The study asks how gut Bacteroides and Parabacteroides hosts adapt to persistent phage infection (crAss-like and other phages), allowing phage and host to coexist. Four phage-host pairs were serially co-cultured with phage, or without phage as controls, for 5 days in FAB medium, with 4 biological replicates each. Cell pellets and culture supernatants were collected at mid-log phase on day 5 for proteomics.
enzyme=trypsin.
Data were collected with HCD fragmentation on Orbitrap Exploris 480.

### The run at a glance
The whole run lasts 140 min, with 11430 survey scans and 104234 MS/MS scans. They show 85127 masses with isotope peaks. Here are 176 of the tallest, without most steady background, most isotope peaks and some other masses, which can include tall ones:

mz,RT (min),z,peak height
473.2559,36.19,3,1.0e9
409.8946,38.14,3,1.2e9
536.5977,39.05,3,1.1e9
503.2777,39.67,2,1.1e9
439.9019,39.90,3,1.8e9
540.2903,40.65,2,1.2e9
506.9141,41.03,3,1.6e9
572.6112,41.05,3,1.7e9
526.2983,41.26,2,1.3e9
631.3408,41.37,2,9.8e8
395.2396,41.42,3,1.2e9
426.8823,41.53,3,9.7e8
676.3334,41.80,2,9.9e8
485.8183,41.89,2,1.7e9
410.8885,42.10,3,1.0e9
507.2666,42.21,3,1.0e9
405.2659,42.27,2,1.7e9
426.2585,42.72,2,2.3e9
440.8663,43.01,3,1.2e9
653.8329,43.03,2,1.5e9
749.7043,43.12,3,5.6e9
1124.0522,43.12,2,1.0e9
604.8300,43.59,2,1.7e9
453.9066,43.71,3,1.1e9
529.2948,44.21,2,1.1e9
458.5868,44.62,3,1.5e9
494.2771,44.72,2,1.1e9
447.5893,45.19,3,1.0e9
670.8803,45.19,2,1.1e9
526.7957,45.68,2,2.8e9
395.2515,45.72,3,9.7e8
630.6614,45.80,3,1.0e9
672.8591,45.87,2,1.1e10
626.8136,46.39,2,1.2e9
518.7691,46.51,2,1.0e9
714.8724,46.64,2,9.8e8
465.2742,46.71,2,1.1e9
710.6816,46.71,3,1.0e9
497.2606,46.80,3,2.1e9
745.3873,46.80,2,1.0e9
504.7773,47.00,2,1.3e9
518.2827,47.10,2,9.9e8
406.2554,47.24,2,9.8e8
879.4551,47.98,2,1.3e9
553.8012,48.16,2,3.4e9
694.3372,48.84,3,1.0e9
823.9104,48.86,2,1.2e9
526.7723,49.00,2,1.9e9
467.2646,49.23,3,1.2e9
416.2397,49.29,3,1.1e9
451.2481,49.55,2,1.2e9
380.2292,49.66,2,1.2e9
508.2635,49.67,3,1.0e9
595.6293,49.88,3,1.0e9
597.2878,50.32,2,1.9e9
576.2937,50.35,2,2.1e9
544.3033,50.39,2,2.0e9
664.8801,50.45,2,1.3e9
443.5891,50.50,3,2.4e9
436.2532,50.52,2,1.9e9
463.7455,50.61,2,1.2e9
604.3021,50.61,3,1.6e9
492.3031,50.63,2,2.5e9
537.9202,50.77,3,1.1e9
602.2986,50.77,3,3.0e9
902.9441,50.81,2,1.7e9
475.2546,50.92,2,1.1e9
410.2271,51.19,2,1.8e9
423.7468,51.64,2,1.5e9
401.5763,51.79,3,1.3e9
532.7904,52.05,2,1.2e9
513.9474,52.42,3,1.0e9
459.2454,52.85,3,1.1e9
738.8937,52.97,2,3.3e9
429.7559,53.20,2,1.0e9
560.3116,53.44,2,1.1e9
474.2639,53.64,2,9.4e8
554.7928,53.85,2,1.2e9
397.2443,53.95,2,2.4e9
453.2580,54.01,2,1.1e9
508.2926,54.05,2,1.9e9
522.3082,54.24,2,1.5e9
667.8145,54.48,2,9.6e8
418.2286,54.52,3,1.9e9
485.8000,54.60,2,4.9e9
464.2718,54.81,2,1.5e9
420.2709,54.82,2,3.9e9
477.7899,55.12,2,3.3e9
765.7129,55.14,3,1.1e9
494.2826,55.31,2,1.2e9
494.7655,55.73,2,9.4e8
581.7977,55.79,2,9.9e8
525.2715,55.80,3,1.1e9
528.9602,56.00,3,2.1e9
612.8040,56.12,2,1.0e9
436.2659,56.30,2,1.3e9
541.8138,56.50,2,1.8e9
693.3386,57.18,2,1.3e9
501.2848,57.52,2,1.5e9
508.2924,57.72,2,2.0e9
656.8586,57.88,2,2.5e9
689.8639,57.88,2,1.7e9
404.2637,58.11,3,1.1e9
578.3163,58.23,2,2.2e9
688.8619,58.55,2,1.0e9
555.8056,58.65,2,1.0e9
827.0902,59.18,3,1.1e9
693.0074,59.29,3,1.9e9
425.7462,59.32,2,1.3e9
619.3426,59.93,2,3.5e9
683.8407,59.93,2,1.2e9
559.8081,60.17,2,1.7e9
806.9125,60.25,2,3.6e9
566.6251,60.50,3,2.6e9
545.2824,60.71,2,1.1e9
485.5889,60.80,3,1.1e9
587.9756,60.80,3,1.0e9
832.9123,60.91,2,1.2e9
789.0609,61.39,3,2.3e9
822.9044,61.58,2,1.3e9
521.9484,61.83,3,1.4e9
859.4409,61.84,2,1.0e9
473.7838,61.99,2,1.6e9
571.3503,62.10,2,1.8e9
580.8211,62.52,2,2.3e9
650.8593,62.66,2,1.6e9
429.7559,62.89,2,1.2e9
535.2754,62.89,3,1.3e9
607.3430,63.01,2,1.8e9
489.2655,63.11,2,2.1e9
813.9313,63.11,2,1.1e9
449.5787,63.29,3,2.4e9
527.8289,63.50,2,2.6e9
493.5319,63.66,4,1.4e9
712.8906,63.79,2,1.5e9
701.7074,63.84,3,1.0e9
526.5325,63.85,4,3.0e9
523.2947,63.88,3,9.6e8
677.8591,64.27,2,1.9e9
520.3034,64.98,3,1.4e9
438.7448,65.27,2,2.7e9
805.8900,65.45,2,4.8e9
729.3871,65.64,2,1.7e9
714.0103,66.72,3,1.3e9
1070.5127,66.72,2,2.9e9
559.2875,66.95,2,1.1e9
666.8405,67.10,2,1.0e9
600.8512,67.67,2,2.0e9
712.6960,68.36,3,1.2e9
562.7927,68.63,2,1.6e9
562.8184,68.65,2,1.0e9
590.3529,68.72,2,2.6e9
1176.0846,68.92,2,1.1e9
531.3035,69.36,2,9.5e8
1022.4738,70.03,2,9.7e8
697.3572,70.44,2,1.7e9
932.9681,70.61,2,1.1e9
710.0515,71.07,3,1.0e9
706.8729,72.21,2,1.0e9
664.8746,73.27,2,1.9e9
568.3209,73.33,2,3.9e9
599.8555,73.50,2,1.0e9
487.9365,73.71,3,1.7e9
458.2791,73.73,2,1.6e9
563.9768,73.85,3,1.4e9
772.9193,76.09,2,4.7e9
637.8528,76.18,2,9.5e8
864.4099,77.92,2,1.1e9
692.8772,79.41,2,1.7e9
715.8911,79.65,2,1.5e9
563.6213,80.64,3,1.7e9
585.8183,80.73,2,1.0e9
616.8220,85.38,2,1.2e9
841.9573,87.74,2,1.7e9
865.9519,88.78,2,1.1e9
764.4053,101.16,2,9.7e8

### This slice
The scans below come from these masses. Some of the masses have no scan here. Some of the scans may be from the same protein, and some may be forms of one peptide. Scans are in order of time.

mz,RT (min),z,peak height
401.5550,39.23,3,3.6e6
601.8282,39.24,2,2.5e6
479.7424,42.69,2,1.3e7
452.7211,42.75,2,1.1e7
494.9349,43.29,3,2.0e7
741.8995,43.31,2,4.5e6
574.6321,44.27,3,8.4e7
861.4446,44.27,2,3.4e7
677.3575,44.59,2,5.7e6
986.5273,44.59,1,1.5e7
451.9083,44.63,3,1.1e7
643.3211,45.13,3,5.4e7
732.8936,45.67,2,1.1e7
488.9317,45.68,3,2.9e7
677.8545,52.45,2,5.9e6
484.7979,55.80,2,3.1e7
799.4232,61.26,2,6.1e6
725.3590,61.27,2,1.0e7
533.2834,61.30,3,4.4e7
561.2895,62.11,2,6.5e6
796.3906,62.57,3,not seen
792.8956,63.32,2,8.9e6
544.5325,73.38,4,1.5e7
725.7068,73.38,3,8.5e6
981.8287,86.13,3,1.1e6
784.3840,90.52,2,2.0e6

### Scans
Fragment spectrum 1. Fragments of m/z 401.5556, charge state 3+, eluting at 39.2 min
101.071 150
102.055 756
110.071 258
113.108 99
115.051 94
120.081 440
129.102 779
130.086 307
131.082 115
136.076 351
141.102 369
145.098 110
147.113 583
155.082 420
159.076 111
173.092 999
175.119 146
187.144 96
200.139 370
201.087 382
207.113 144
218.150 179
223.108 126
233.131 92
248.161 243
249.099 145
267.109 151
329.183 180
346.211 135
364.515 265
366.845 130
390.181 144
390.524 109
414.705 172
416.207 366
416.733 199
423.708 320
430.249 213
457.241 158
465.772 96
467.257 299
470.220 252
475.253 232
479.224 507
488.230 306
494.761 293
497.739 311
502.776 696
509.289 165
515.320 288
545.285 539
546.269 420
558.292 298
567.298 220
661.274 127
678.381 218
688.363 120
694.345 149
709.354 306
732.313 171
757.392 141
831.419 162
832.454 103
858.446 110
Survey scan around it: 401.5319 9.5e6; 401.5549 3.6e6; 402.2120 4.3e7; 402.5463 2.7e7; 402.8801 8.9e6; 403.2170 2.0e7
Candidate: GGASATLDRLNK (90%)
Peaks accounted for:
147.113  y1
131.082  y2(2+)
430.249  y7(2+)
465.772  y8(2+)
509.289  y9(2+)
115.051  b2
558.292  b7
129.102  y1-18
130.086  y1-17

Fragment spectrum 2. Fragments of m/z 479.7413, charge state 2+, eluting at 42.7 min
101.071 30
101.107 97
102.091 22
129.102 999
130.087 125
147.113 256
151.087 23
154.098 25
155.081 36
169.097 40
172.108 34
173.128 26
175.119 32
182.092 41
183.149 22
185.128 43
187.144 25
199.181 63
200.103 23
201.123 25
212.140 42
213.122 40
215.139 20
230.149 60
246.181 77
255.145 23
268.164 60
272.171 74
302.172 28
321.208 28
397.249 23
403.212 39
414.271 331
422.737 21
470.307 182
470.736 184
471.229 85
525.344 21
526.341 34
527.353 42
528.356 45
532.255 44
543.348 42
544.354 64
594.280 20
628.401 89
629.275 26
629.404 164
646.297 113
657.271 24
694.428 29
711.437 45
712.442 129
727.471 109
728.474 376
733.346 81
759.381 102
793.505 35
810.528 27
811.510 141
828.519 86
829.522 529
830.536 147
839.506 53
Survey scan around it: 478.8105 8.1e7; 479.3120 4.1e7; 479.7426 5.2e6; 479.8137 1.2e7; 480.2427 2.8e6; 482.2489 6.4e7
Candidate: QALNEMPR (90%)
Peaks accounted for:
175.119  y1
272.171  y2
403.212  y3
532.255  y4
646.297  y5
759.381  y6
200.103  b2
255.145  y2-17
629.275  y5-17
182.092  b2-18
101.071  a1
172.108  a2
470.736  prec-18(2+)
471.229  prec-17(2+)
Likely interfering peptide: KTVTIPAVK (2+), giving y1 147.113, b2 230.149, y2 246.181, y4 414.271, y5 527.353, b5 543.348, y6 628.401, b7 711.437, y7 727.471, y8 828.519

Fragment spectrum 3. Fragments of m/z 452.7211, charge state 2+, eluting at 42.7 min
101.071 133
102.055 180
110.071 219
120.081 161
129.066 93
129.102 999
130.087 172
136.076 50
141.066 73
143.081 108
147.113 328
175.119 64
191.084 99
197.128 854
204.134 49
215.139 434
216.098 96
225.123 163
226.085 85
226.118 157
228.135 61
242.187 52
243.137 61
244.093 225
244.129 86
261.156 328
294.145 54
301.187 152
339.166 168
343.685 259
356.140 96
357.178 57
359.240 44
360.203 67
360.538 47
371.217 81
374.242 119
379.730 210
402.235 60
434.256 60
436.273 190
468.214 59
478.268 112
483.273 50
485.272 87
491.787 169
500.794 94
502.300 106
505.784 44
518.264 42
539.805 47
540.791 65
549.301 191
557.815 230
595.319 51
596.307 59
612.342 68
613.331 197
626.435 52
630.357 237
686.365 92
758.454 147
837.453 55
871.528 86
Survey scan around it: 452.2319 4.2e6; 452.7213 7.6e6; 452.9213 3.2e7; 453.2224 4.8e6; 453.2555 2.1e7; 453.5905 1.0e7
Candidate: SMHFTPGK (99%)
Peaks accounted for:
147.113  y1
204.134  y2
301.187  y3
402.235  y4
549.301  y5
686.365  y6
343.685  y6(2+)
356.140  b3
129.102  y1-18
130.087  y1-17
191.084  a2
110.071  imm H
120.081  imm F

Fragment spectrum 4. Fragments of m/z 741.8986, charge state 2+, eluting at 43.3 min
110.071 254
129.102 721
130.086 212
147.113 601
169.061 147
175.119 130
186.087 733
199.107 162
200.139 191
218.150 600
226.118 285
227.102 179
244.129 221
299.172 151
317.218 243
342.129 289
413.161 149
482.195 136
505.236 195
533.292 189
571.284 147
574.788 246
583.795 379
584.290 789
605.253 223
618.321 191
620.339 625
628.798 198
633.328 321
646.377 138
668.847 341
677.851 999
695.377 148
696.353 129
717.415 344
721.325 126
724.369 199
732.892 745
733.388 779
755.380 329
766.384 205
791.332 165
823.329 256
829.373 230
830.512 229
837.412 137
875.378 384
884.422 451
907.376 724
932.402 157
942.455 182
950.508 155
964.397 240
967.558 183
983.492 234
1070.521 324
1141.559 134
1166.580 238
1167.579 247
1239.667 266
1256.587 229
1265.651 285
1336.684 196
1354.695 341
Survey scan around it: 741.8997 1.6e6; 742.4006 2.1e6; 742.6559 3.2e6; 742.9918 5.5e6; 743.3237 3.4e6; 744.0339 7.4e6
Candidate: KN[+0.9840]GNTHLALSEVAK (99%)
Peaks accounted for:
147.113  y1
218.150  y2
317.218  y3
533.292  y5
646.377  y6
717.415  y7
967.558  y9
1239.667  y12
620.339  y12(2+)
1354.695  y13
677.851  y13(2+)
244.129  b2
766.384  b7
950.508  b9
1166.580  b11
583.795  b11(2+)
1265.651  b12
633.328  b12(2+)
1336.684  b13
668.847  b13(2+)
129.102  y1-18
130.086  y1-17
200.139  y2-18
226.118  b2-18
227.102  b2-17
574.788  b11-18(2+)
732.892  prec-18(2+)
733.388  prec-17(2+)
110.071  imm H
1167.579  b11+i

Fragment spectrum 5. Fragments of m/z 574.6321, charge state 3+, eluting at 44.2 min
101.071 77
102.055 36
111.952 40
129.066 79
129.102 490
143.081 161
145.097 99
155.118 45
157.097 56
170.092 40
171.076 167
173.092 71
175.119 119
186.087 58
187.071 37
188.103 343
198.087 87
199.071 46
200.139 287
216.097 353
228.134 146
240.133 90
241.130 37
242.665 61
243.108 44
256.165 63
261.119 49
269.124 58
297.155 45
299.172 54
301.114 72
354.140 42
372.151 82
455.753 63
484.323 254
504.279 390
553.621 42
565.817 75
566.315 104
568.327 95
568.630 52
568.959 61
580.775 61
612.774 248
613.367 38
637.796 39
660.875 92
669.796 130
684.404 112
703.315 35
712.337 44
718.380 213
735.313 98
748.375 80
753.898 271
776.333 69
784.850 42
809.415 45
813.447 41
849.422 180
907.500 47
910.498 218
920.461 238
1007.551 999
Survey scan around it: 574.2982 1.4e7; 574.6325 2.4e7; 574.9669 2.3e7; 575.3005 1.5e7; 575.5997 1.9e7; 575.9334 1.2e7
Candidate: NTADGQKPPEAEPLVR (99%)
Peaks accounted for:
175.119  y1
484.323  y4
242.665  y4(2+)
613.367  y5
684.404  y6
813.447  y7
910.498  y8
455.753  y8(2+)
1007.551  y9
504.279  y9(2+)
568.327  y10(2+)
718.380  y13(2+)
753.898  y14(2+)
216.097  b2
198.087  b2-18
199.071  b2-17
269.124  b3-18
188.103  a2
568.630  prec-18(3+)
568.959  prec-17(3+)
145.097  TA-28 internal
173.092  TA internal
186.087  GQ internal
187.071  AD internal
301.114  DGQ internal
372.151  ADGQ internal
101.071  imm Q
102.055  imm E
Likely interfering peptide: NLATSQMVQR (2+), giving b2 228.134, b3 299.172, y6 748.375, y7 849.422, y8 920.461

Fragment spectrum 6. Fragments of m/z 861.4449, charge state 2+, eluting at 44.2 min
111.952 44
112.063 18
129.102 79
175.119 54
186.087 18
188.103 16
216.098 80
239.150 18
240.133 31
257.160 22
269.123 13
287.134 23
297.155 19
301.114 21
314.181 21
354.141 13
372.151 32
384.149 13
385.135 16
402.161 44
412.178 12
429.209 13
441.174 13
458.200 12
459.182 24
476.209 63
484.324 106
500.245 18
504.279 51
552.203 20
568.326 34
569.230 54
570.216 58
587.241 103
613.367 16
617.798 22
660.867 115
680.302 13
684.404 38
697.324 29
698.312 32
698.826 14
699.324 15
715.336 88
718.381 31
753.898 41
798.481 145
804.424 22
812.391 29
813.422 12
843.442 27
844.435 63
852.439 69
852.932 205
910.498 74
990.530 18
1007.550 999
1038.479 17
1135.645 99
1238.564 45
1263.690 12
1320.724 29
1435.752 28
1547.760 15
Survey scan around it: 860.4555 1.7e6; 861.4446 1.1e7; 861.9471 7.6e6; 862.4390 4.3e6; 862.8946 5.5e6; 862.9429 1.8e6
The same neutral mass as scan 5, at another charge and at about the same time. Recurring here: that scan's y5, y6, y8, y9, y9(2+), y10(2+), y13(2+) and y14(2+).
Candidate: NTADGQKPPEAEPLVR (99%)
Peaks accounted for:
175.119  y1
484.324  y4
613.367  y5
684.404  y6
910.498  y8
1007.550  y9
504.279  y9(2+)
1135.645  y10
568.326  y10(2+)
1320.724  y12
660.867  y12(2+)
1435.752  y13
718.381  y13(2+)
753.898  y14(2+)
804.424  y15(2+)
216.098  b2
287.134  b3
402.161  b4
459.182  b5
587.241  b6
715.336  b7
812.391  b8
1038.479  b10
1238.564  b12
1547.760  b15
257.160  y2-17
990.530  y9-17
269.123  b3-18
384.149  b4-18
385.135  b4-17
441.174  b5-18
569.230  b6-18
570.216  b6-17
697.324  b7-18
698.312  b7-17
188.103  a2
852.439  prec-18(2+)
852.932  prec-17(2+)
186.087  GQ internal
301.114  DGQ internal
314.181  GQK internal
372.151  ADGQ internal
429.209  DGQK internal

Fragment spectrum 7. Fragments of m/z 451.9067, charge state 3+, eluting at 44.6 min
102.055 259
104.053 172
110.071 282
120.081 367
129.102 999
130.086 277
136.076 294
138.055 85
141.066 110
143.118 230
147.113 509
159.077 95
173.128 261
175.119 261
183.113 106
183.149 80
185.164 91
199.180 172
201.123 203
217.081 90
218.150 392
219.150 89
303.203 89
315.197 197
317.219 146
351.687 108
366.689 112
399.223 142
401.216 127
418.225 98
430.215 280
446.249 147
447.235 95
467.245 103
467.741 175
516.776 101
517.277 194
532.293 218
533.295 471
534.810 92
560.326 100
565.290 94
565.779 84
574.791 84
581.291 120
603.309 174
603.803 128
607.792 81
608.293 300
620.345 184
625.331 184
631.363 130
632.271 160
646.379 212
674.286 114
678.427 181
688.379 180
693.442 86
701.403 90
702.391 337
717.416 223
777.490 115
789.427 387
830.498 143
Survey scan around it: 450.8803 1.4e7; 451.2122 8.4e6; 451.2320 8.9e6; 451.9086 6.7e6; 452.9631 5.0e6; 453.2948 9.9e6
Relative to scan 4, the neutral mass is about 129.08 Da lighter. The peaks in common include scan 4's y1, y2, y3, y5, y6, y7 and y12(2+).
Candidate: NGNTHLALSEVAK (90%)
Peaks accounted for:
147.113  y1
218.150  y2
317.219  y3
533.295  y5
646.379  y6
717.416  y7
830.498  y8
534.810  y10(2+)
620.345  y12(2+)
129.102  y1-18
130.086  y1-17
201.123  y2-17
102.055  imm E
110.071  imm H

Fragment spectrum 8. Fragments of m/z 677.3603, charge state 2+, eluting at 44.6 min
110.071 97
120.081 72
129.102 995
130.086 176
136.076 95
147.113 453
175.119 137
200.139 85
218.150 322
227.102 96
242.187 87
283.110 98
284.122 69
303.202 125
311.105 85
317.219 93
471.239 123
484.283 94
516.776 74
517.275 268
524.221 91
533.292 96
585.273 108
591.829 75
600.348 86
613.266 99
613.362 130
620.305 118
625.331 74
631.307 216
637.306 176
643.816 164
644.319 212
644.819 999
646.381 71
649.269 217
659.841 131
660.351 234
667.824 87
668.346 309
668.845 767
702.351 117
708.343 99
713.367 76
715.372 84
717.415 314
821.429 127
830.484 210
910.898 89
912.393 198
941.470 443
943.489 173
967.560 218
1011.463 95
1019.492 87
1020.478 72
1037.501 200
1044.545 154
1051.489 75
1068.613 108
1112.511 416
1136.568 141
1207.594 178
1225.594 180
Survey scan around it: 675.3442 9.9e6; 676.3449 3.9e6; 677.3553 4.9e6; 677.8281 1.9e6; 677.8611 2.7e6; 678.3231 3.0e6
The same neutral mass as scan 7, in a different charge state and at about the same time. Recurring here: that scan's y1, y2, y3, y5, y6 and y7.
Candidate: NGNTHLALSEVAK (99%)
Peaks accounted for:
147.113  y1
218.150  y2
317.219  y3
533.292  y5
646.381  y6
717.415  y7
967.560  y9
484.283  y9(2+)
1068.613  y10
591.829  y11(2+)
524.221  b5
637.306  b6
708.343  b7
821.429  b8
1037.501  b10
1136.568  b11
1207.594  b12
129.102  y1-18
130.086  y1-17
200.139  y2-18
1019.492  b10-18
1020.478  b10-17
668.845  prec-17(2+)
110.071  imm H

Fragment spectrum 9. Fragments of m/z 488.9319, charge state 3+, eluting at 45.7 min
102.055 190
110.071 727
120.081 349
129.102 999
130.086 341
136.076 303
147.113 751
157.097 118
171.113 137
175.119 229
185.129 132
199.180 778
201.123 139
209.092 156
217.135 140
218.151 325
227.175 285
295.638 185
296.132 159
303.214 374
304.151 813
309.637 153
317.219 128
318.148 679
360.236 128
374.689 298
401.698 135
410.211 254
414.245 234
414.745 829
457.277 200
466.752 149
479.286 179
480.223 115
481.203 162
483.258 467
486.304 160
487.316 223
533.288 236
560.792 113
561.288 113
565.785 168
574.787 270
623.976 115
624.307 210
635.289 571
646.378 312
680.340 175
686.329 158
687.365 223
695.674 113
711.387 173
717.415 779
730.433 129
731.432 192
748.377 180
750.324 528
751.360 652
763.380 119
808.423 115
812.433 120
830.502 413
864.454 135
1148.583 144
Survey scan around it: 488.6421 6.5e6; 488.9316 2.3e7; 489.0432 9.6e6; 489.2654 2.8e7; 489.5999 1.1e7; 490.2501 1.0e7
Against scan 4, this peptide measures about 18.01 Da lighter. Recurring here: that scan's y1, y2, y3, y5, y6 and y7. Moved by the same mass, divided by the ion's charge: that scan's b7 to 748.377, b11 to 1148.583, b11(2+) to 574.787.
Candidate: KN[-17.0265]GNTHLALSEVAK (70%) / KNGN[-17.0265]THLALSEVAK (5%) / none of these (25%)
The fragments leave the site open.
Peaks accounted for (top candidate):
147.113  y1
218.151  y2
317.219  y3
533.288  y5
646.378  y6
717.415  y7
830.502  y8
635.289  b6
318.148  b6(2+)
748.377  b7
374.689  b7(2+)
410.211  b8(2+)
466.752  b9(2+)
1148.583  b11
574.787  b11(2+)
129.102  y1-18
130.086  y1-17
201.123  y2-17
209.092  b2-17
480.223  b5-18
481.203  b5-17
309.637  b6-17(2+)
401.698  b8-17(2+)
565.785  b11-18(2+)
483.258  prec-17(3+)
171.113  VA internal
185.129  LA internal
102.055  imm E
110.071  imm H

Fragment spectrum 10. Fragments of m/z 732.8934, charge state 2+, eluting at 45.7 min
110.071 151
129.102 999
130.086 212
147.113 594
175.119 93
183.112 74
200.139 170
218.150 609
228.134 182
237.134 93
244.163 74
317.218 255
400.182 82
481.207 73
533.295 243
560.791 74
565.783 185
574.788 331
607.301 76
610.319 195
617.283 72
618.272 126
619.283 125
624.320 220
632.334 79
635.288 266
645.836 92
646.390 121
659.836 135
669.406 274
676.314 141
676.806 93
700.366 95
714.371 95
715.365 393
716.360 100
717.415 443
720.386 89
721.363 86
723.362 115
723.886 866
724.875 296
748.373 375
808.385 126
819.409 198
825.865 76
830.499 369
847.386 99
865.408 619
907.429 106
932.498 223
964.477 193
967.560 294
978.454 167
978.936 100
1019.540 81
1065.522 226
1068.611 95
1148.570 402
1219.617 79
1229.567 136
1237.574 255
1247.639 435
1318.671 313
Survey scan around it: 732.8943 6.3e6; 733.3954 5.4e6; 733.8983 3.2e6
Candidate: KN[-17.0265]GNTHLALSEVAK (35%) / KNGN[-17.0265]THLALSEVAK (35%) / none of these (30%)
The fragments leave the site open.
Peaks accounted for (top candidate):
147.113  y1
218.150  y2
317.218  y3
533.295  y5
717.415  y7
830.499  y8
967.560  y9
1068.611  y10
635.288  b6
748.373  b7
819.409  b8
932.498  b9
1019.540  b10
1148.570  b11
574.788  b11(2+)
1247.639  b12
624.320  b12(2+)
1318.671  b13
659.836  b13(2+)
129.102  y1-18
130.086  y1-17
200.139  y2-18
481.207  b5-17
617.283  b6-18
618.272  b6-17
565.783  b11-18(2+)
723.886  prec-18(2+)
110.071  imm H

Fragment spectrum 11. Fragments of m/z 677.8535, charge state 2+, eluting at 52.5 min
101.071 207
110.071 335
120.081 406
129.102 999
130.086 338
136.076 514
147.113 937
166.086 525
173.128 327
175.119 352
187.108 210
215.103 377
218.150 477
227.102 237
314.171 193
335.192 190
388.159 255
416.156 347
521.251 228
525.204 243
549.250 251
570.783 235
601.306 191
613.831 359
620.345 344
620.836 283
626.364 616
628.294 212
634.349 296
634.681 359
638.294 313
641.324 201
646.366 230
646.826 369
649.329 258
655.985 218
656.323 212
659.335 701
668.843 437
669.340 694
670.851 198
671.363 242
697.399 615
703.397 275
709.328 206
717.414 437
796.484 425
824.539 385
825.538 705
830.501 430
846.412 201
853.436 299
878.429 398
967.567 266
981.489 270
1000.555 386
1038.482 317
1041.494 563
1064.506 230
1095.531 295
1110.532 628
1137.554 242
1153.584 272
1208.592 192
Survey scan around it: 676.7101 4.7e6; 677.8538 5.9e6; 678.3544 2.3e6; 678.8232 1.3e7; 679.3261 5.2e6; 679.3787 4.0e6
Compared with scan 8, the neutral mass is about 0.99 Da heavier. Shared peaks include that scan's y1, y2, y6, y7 and y9. Shifted by that mass: that scan's b5 to 525.204, b6 to 638.294, b7 to 709.328, b10 to 1038.482, b11 to 1137.554.
Candidate: N[+0.9840]GNTHLALSEVAK (75%) / NGN[+0.9840]THLALSEVAK (20%)
The fragments leave the site open.
Peaks accounted for (top candidate):
147.113  y1
218.150  y2
646.366  y6
717.414  y7
830.501  y8
967.567  y9
620.345  y12(2+)
525.204  b5
638.294  b6
709.328  b7
1038.482  b10
1137.554  b11
1208.592  b12
129.102  y1-18
130.086  y1-17
668.843  prec-18(2+)
669.340  prec-17(2+)
110.071  imm H

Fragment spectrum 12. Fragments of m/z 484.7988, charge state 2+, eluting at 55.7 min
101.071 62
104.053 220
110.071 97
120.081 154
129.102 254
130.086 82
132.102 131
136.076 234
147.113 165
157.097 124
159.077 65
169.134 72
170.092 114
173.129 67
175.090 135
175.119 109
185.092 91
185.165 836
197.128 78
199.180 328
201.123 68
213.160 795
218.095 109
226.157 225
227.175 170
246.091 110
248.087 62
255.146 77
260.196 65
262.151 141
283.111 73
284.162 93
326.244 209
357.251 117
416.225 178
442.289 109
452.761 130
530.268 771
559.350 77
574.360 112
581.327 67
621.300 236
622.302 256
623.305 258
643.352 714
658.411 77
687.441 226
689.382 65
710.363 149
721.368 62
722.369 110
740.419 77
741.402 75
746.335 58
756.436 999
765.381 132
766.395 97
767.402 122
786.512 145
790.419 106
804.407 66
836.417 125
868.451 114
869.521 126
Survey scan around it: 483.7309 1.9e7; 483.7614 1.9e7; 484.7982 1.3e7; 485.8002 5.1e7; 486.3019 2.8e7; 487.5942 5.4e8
Candidate: VLLINGSPR (99%)
Peaks accounted for:
175.119  y1
416.225  y4
530.268  y5
643.352  y6
756.436  y7
869.521  y8
213.160  b2
326.244  b3
255.146  y2-17
185.165  a2
157.097  SP-28 internal
185.092  SP internal
199.180  LL-28 internal
227.175  LL internal

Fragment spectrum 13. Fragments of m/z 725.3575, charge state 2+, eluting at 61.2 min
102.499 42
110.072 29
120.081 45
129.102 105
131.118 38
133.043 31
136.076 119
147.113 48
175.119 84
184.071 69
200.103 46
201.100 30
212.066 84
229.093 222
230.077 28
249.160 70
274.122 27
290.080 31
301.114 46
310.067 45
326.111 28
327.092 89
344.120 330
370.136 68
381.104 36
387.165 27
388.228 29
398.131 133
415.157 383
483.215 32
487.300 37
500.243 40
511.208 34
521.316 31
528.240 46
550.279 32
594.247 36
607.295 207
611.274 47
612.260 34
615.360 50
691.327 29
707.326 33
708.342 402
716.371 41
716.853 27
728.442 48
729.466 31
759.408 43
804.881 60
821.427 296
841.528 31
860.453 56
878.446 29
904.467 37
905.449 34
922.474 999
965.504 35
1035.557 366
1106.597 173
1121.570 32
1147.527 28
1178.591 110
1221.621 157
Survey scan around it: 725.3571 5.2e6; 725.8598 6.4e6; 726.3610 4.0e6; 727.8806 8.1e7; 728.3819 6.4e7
Candidate: NNDAITLTGNNFR (99%)
Peaks accounted for:
175.119  y1
607.295  y5
708.342  y6
821.427  y7
922.474  y8
1035.557  y9
1106.597  y10
1221.621  y11
229.093  b2
344.120  b3
415.157  b4
528.240  b5
904.467  y8-18
905.449  y8-17
212.066  b2-17
326.111  b3-18
327.092  b3-17
398.131  b4-17
611.274  b6-18
612.260  b6-17
201.100  a2
387.165  a4
500.243  a5
230.077  ND internal
301.114  NDA internal
120.081  imm F
Likely interfering peptide: TPSNFRGEGSNPSLLQVGGVR (3+), giving y4 388.228, y5 487.300, y6 615.360, y7 728.442, y8 841.528

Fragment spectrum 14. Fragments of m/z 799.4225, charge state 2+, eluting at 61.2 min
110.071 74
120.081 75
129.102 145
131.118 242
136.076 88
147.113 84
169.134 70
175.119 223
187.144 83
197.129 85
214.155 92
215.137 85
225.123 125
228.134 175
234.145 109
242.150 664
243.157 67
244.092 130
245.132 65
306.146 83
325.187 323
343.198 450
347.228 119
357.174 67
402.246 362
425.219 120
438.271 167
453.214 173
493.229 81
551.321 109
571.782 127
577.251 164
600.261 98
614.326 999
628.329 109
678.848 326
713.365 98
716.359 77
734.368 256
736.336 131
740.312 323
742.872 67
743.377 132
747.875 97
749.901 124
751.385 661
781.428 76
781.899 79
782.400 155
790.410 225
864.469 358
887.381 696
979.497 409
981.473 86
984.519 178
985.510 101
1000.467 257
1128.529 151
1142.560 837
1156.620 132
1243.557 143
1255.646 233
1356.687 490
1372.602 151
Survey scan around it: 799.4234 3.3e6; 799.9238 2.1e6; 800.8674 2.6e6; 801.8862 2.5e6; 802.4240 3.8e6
Candidate: LQTIYDIHPDGAVR (99%)
Peaks accounted for:
175.119  y1
402.246  y4
614.326  y6
751.385  y7
864.469  y8
979.497  y9
1142.560  y10
571.782  y10(2+)
1255.646  y11
628.329  y11(2+)
1356.687  y12
678.848  y12(2+)
742.872  y13(2+)
242.150  b2
343.198  b3
734.368  b6
984.519  b8
225.123  b2-17
325.187  b3-18
438.271  b4-18
716.359  b6-18
214.155  a2
790.410  prec-18(2+)
187.144  TI-28 internal
197.129  TI-18 internal
215.137  TI internal
244.092  DGA internal
493.229  TIYD internal
110.071  imm H
136.076  imm Y
Likely interfering peptide: INEDQIFYC[+57.0215]NQR (2+), giving b2 228.134, b3 357.174, y4 577.251, b5 600.261, y5 740.312, y6 887.381, y7 1000.467, y8 1128.529, y9 1243.557, y10 1372.602

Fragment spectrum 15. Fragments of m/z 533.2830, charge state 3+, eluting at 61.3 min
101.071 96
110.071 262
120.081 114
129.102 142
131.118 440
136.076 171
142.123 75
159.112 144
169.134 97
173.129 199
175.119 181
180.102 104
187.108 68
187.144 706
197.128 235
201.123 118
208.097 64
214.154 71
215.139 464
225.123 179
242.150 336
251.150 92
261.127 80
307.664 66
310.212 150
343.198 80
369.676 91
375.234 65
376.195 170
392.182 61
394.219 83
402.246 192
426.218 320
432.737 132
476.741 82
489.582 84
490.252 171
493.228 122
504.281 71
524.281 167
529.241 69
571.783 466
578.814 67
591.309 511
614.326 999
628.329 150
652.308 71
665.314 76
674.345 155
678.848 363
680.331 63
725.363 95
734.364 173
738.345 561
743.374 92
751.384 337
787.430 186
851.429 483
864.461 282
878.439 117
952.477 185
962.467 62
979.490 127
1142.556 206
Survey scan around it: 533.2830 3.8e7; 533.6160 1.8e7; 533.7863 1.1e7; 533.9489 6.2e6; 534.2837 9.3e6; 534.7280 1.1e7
Same neutral mass as scan 14, in a different charge state and at about the same time. Recurring here: scan 14's y6, y7, y8, y9, y10, y10(2+), y11(2+) and y12(2+).
Candidate: LQTIYDIHPDGAVR (99%)
Peaks accounted for:
175.119  y1
402.246  y4
614.326  y6
307.664  y6(2+)
751.384  y7
376.195  y7(2+)
864.461  y8
432.737  y8(2+)
979.490  y9
490.252  y9(2+)
1142.556  y10
571.783  y10(2+)
628.329  y11(2+)
678.848  y12(2+)
242.150  b2
343.198  b3
734.364  b6
962.467  y9-17
225.123  b2-17
214.154  a2
187.144  TI-28 internal
197.128  TI-18 internal
215.139  TI internal
251.150  IH internal
392.182  IYD internal
493.228  TIYD internal
529.241  YDIH internal
101.071  imm Q
110.071  imm H
136.076  imm Y

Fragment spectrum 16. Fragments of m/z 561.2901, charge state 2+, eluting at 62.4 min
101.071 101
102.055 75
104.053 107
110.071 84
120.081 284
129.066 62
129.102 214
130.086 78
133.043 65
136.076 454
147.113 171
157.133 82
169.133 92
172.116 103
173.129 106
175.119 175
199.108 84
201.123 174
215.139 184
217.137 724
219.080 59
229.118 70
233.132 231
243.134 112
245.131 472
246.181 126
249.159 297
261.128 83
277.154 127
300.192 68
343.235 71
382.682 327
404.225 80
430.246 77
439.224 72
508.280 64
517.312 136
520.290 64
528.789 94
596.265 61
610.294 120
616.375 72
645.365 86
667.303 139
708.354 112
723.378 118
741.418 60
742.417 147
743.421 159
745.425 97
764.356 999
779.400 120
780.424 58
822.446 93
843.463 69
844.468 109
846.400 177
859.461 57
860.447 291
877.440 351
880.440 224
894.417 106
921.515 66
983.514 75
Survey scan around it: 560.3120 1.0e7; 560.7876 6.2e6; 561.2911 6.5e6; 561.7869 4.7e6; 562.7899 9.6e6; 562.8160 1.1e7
Candidate: MILPAEYER (90%)
Peaks accounted for:
175.119  y1
596.265  y4
667.303  y5
764.356  y6
382.682  y6(2+)
877.440  y7
439.224  y7(2+)
245.131  b2
217.137  a2
102.055  imm E
104.053  imm M
136.076  imm Y
Likely interfering peptide: SIVVLGSGAYR (2+), giving b2 201.123, b3 300.192, y6 610.294, y7 723.378, y8 822.446, y9 921.515

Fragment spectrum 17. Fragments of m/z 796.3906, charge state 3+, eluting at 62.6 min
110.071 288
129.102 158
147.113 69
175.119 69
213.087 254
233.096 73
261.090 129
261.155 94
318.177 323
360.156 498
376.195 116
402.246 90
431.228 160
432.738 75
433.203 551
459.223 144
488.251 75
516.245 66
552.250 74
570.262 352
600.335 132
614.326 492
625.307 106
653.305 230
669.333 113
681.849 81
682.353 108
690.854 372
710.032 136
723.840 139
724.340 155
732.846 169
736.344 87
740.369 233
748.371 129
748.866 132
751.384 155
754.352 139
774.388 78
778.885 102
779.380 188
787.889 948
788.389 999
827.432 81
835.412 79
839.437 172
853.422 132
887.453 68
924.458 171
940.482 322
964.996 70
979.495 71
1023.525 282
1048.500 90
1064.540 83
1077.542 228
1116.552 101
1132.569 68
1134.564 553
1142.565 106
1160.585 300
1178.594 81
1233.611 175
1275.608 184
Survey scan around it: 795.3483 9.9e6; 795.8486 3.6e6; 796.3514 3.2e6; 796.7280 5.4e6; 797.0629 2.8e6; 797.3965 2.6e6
Relative to scan 14, the neutral mass is about 789.32 Da heavier. Shared peaks include scan 14's y1, y4, y6, y7, y9 and y10.
Candidate: MEAQDSKLQTIYDIHPDGAVR (90%)
Peaks accounted for:
175.119  y1
402.246  y4
614.326  y6
751.384  y7
376.195  y7(2+)
432.738  y8(2+)
979.495  y9
1142.565  y10
261.090  b2
516.245  b9(2+)
1048.500  b19-18(2+)
233.096  a2
110.071  imm H

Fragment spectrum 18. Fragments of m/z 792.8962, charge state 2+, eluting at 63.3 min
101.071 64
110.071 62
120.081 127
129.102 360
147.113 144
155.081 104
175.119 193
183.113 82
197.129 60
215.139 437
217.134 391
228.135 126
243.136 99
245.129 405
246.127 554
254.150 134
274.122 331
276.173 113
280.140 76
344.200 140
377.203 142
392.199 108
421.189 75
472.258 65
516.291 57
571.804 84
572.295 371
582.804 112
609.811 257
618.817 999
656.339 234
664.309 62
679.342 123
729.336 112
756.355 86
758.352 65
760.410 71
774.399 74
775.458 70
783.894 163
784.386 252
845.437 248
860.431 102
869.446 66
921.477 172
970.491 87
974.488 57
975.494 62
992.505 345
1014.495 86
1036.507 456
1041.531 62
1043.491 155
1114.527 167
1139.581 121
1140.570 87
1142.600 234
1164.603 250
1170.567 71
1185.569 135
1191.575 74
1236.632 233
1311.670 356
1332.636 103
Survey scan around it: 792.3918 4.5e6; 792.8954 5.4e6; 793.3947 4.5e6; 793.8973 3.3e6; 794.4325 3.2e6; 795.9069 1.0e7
Candidate: C[+57.0215]IFKDELYNNIR (99%)
Peaks accounted for:
175.119  y1
516.291  y4
921.477  y7
1036.507  y8
1164.603  y9
582.804  y9(2+)
1311.670  y10
656.339  y10(2+)
274.122  b2
421.189  b3
664.309  b5
246.127  a2
783.894  prec-18(2+)
784.386  prec-17(2+)
120.081  imm F

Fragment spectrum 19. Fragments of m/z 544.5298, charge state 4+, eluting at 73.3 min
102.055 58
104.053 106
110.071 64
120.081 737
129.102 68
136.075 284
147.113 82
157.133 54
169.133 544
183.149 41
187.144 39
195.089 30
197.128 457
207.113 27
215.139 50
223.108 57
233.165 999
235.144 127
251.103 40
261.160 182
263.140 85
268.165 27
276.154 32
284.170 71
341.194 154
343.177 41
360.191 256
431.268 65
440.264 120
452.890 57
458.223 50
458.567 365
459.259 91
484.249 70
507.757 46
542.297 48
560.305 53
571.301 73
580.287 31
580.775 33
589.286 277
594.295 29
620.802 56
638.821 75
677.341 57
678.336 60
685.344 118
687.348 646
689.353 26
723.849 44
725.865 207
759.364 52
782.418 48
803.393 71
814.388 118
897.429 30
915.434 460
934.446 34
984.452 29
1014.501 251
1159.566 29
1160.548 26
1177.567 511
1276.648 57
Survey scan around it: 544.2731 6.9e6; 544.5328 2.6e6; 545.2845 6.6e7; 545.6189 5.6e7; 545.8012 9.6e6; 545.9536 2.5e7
Candidate: YSFTLLPLGAKDDAAEQAHK (90%)
Peaks accounted for:
147.113  y1
284.170  y2
984.452  y9
620.802  y12(2+)
677.341  y13(2+)
725.865  y14(2+)
484.249  y14(3+)
251.103  b2
782.418  b15(2+)
129.102  y1-18
594.295  b5-18
223.108  a2
268.165  PLG internal
102.055  imm E
110.071  imm H
120.081  imm F
136.075  imm Y
Likely interfering peptide: FIPVYVTENMVGHK (3+), giving b2 261.160, y3 341.194, y4 440.264, y5 571.301, y6 685.344, y7 814.388, y8 915.434, y9 1014.501, y10 1177.567

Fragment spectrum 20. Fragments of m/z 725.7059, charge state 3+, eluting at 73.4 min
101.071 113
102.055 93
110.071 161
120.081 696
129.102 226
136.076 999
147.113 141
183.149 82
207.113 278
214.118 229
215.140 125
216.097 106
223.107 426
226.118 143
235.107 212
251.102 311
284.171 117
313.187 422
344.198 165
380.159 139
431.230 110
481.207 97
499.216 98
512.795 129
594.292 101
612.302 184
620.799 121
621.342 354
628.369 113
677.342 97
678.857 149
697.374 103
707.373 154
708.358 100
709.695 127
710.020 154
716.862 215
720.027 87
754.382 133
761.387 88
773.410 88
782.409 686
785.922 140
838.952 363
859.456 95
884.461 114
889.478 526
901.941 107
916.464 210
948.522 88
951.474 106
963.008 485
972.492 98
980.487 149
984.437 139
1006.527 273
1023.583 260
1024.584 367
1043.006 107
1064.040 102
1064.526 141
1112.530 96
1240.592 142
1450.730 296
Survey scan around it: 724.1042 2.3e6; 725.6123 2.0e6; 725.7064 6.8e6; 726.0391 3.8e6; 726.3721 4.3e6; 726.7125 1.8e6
Same neutral mass as scan 19, in a different charge state and at about the same time. The peaks in common include that scan's b2, b15(2+), y1, y2, y9, y12(2+) and y13(2+).
Candidate: YSFTLLPLGAKDDAAEQAHK (99%)
Peaks accounted for:
147.113  y1
284.171  y2
754.382  y7
984.437  y9
1112.530  y10
1240.592  y12
620.799  y12(2+)
677.342  y13(2+)
1450.730  y14
838.952  y16(2+)
889.478  y17(2+)
963.008  y18(2+)
1006.527  y19(2+)
251.102  b2
499.216  b4
612.302  b5
782.409  b15(2+)
129.102  y1-18
716.862  y14-18(2+)
380.159  b3-18
481.207  b4-18
594.292  b5-18
707.373  b6-18
901.941  b17-18(2+)
223.107  a2
720.027  prec-17(3+)
207.113  SF-28 internal
215.140  TL internal
235.107  SF internal
101.071  imm Q
102.055  imm E
110.071  imm H
120.081  imm F
136.076  imm Y

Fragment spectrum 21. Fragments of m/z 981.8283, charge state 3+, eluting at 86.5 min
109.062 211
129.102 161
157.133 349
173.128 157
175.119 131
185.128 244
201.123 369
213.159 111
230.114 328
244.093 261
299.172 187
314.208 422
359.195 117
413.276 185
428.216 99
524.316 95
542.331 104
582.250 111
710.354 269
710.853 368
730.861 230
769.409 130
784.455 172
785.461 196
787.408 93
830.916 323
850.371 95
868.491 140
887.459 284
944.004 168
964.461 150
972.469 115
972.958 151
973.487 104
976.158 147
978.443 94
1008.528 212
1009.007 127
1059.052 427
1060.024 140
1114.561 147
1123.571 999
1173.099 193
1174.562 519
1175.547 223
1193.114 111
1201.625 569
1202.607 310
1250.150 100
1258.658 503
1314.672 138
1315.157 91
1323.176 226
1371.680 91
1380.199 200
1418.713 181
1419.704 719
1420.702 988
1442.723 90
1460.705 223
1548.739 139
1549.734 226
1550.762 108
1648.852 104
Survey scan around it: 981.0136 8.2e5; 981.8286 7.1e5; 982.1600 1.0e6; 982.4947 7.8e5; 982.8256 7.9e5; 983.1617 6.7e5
Candidate: ALNENGVETEIISIGTKPVQGC[+57.0215]IAC[+57.0215]NR (99%)
Peaks accounted for:
175.119  y1
850.371  y7
978.443  y8
1174.562  y10
1460.705  y13
730.861  y13(2+)
787.408  y14(2+)
830.916  y15(2+)
887.459  y16(2+)
944.004  y17(2+)
1008.528  y18(2+)
1059.052  y19(2+)
1123.571  y20(2+)
1173.099  y21(2+)
1201.625  y22(2+)
1258.658  y23(2+)
1323.176  y24(2+)
1380.199  y25(2+)
185.128  b2
299.172  b3
428.216  b4
1442.723  y13-18
1114.561  y20-18(2+)
1193.114  y22-17(2+)
1250.150  y23-17(2+)
1314.672  y24-17(2+)
1371.680  y25-17(2+)
582.250  b6-17
157.133  a2
976.158  prec-17(3+)
244.093  NE internal
359.195  SIGT internal
Likely interfering peptide: TVIVEPYENMPAAEVGLK (2+), giving b2 201.123, b3 314.208, b4 413.276, y8 784.455, y13 1418.713

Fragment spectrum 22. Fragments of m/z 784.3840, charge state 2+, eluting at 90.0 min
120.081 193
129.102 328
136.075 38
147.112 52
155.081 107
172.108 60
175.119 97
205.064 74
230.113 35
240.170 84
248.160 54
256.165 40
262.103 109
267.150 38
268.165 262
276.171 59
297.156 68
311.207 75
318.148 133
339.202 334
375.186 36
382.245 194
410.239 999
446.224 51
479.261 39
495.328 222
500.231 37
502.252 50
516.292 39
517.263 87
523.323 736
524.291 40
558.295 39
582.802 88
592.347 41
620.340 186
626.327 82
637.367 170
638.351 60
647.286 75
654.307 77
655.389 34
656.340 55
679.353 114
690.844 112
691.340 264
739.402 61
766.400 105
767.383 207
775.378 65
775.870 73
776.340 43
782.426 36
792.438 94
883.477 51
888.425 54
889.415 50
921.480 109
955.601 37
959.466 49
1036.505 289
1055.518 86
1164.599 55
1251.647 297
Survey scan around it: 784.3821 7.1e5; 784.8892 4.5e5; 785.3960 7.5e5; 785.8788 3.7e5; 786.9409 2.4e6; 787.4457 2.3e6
Relative to scan 18, the neutral mass is about 17.02 Da lighter. Shared peaks include scan 18's y1, y4, y7, y8, y9, y9(2+) and y10(2+). Shifted by that mass: that scan's b5 to 647.286.
Candidate: C[+39.9949]IFKDELYNNIR (75%) / none of these (25%)
Peaks accounted for:
175.119  y1
516.292  y4
679.353  y5
792.438  y6
921.480  y7
1036.505  y8
1164.599  y9
582.802  y9(2+)
656.340  y10(2+)
647.286  b5
889.415  b7
775.378  prec-18(2+)
775.870  prec-17(2+)
120.081  imm F
136.075  imm Y

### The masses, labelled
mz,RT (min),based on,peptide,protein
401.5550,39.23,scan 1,GGASATLDRLNK,Flavodoxin family protein (A0A3E4KW21)
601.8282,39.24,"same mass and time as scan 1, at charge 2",GGASATLDRLNK,Flavodoxin family protein (A0A3E4KW21)
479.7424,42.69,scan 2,QALNEMPR,beta-galactosidase (A0A3E4KPG3)
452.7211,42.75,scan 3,SMHFTPGK,beta-galactosidase (A0A3E4KPG3)
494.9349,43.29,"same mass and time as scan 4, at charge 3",KN[+0.9840]GNTHLALSEVAK,Flavodoxin family protein (A0A3E4KW21)
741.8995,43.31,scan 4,KN[+0.9840]GNTHLALSEVAK,Flavodoxin family protein (A0A3E4KW21)
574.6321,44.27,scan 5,NTADGQKPPEAEPLVR,Flavodoxin family protein (A0A3E4KW21)
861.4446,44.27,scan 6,NTADGQKPPEAEPLVR,Flavodoxin family protein (A0A3E4KW21)
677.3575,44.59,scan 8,NGNTHLALSEVAK,Flavodoxin family protein (A0A3E4KW21)
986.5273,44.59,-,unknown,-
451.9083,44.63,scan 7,NGNTHLALSEVAK,Flavodoxin family protein (A0A3E4KW21)
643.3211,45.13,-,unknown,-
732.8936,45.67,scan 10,KN[-17.0265]GNTHLALSEVAK (only a guess),"Flavodoxin family protein (A0A3E4KW21), if the peptide is right"
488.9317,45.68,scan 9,KN[-17.0265]GNTHLALSEVAK (uncertain),"Flavodoxin family protein (A0A3E4KW21), if the peptide is right"
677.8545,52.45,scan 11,N[+0.9840]GNTHLALSEVAK (site uncertain),Flavodoxin family protein (A0A3E4KW21)
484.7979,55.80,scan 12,VLLINGSPR,Flavodoxin family protein (A0A3E4KW21)
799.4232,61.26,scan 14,LQTIYDIHPDGAVR,beta-galactosidase (A0A3E4KPG3)
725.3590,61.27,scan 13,NNDAITLTGNNFR,beta-galactosidase (A0A3E4KPG3)
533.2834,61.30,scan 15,LQTIYDIHPDGAVR,beta-galactosidase (A0A3E4KPG3)
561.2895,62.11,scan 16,MILPAEYER,beta-galactosidase (A0A3E4KPG3)
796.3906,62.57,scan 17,MEAQDSKLQTIYDIHPDGAVR,beta-galactosidase (A0A3E4KPG3)
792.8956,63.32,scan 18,C[+57.0215]IFKDELYNNIR,Flavodoxin family protein (A0A3E4KW21)
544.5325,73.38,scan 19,YSFTLLPLGAKDDAAEQAHK,beta-galactosidase (A0A3E4KPG3)
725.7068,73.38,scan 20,YSFTLLPLGAKDDAAEQAHK,beta-galactosidase (A0A3E4KPG3)
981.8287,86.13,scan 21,ALNENGVETEIISIGTKPVQGC[+57.0215]IAC[+57.0215]NR,Flavodoxin family protein (A0A3E4KW21)
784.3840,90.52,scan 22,C[+39.9949]IFKDELYNNIR (uncertain),"Flavodoxin family protein (A0A3E4KW21), if the peptide is right"

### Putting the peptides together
- Scans 1, 4, 5, 6, 7, 8, 11, 12, 18 and 21: 7 peptides of Flavodoxin family protein (DWX27_07495, A0A3E4KW21, Bacteroides intestinalis). These scans cover residues 3-52, 59-70, 124-135 and 184-199 of its 204 residues. Scans 9, 10 and 22 may belong here too.
- Scans 2, 3, 13, 14, 15, 16, 17, 19 and 20: 7 peptides of beta-galactosidase (DWX27_02165, A0A3E4KPG3, Bacteroides intestinalis). These scans cover residues 753-765, 843-863, 865-880, 885-893 and 1028-1047 of its 1050 residues.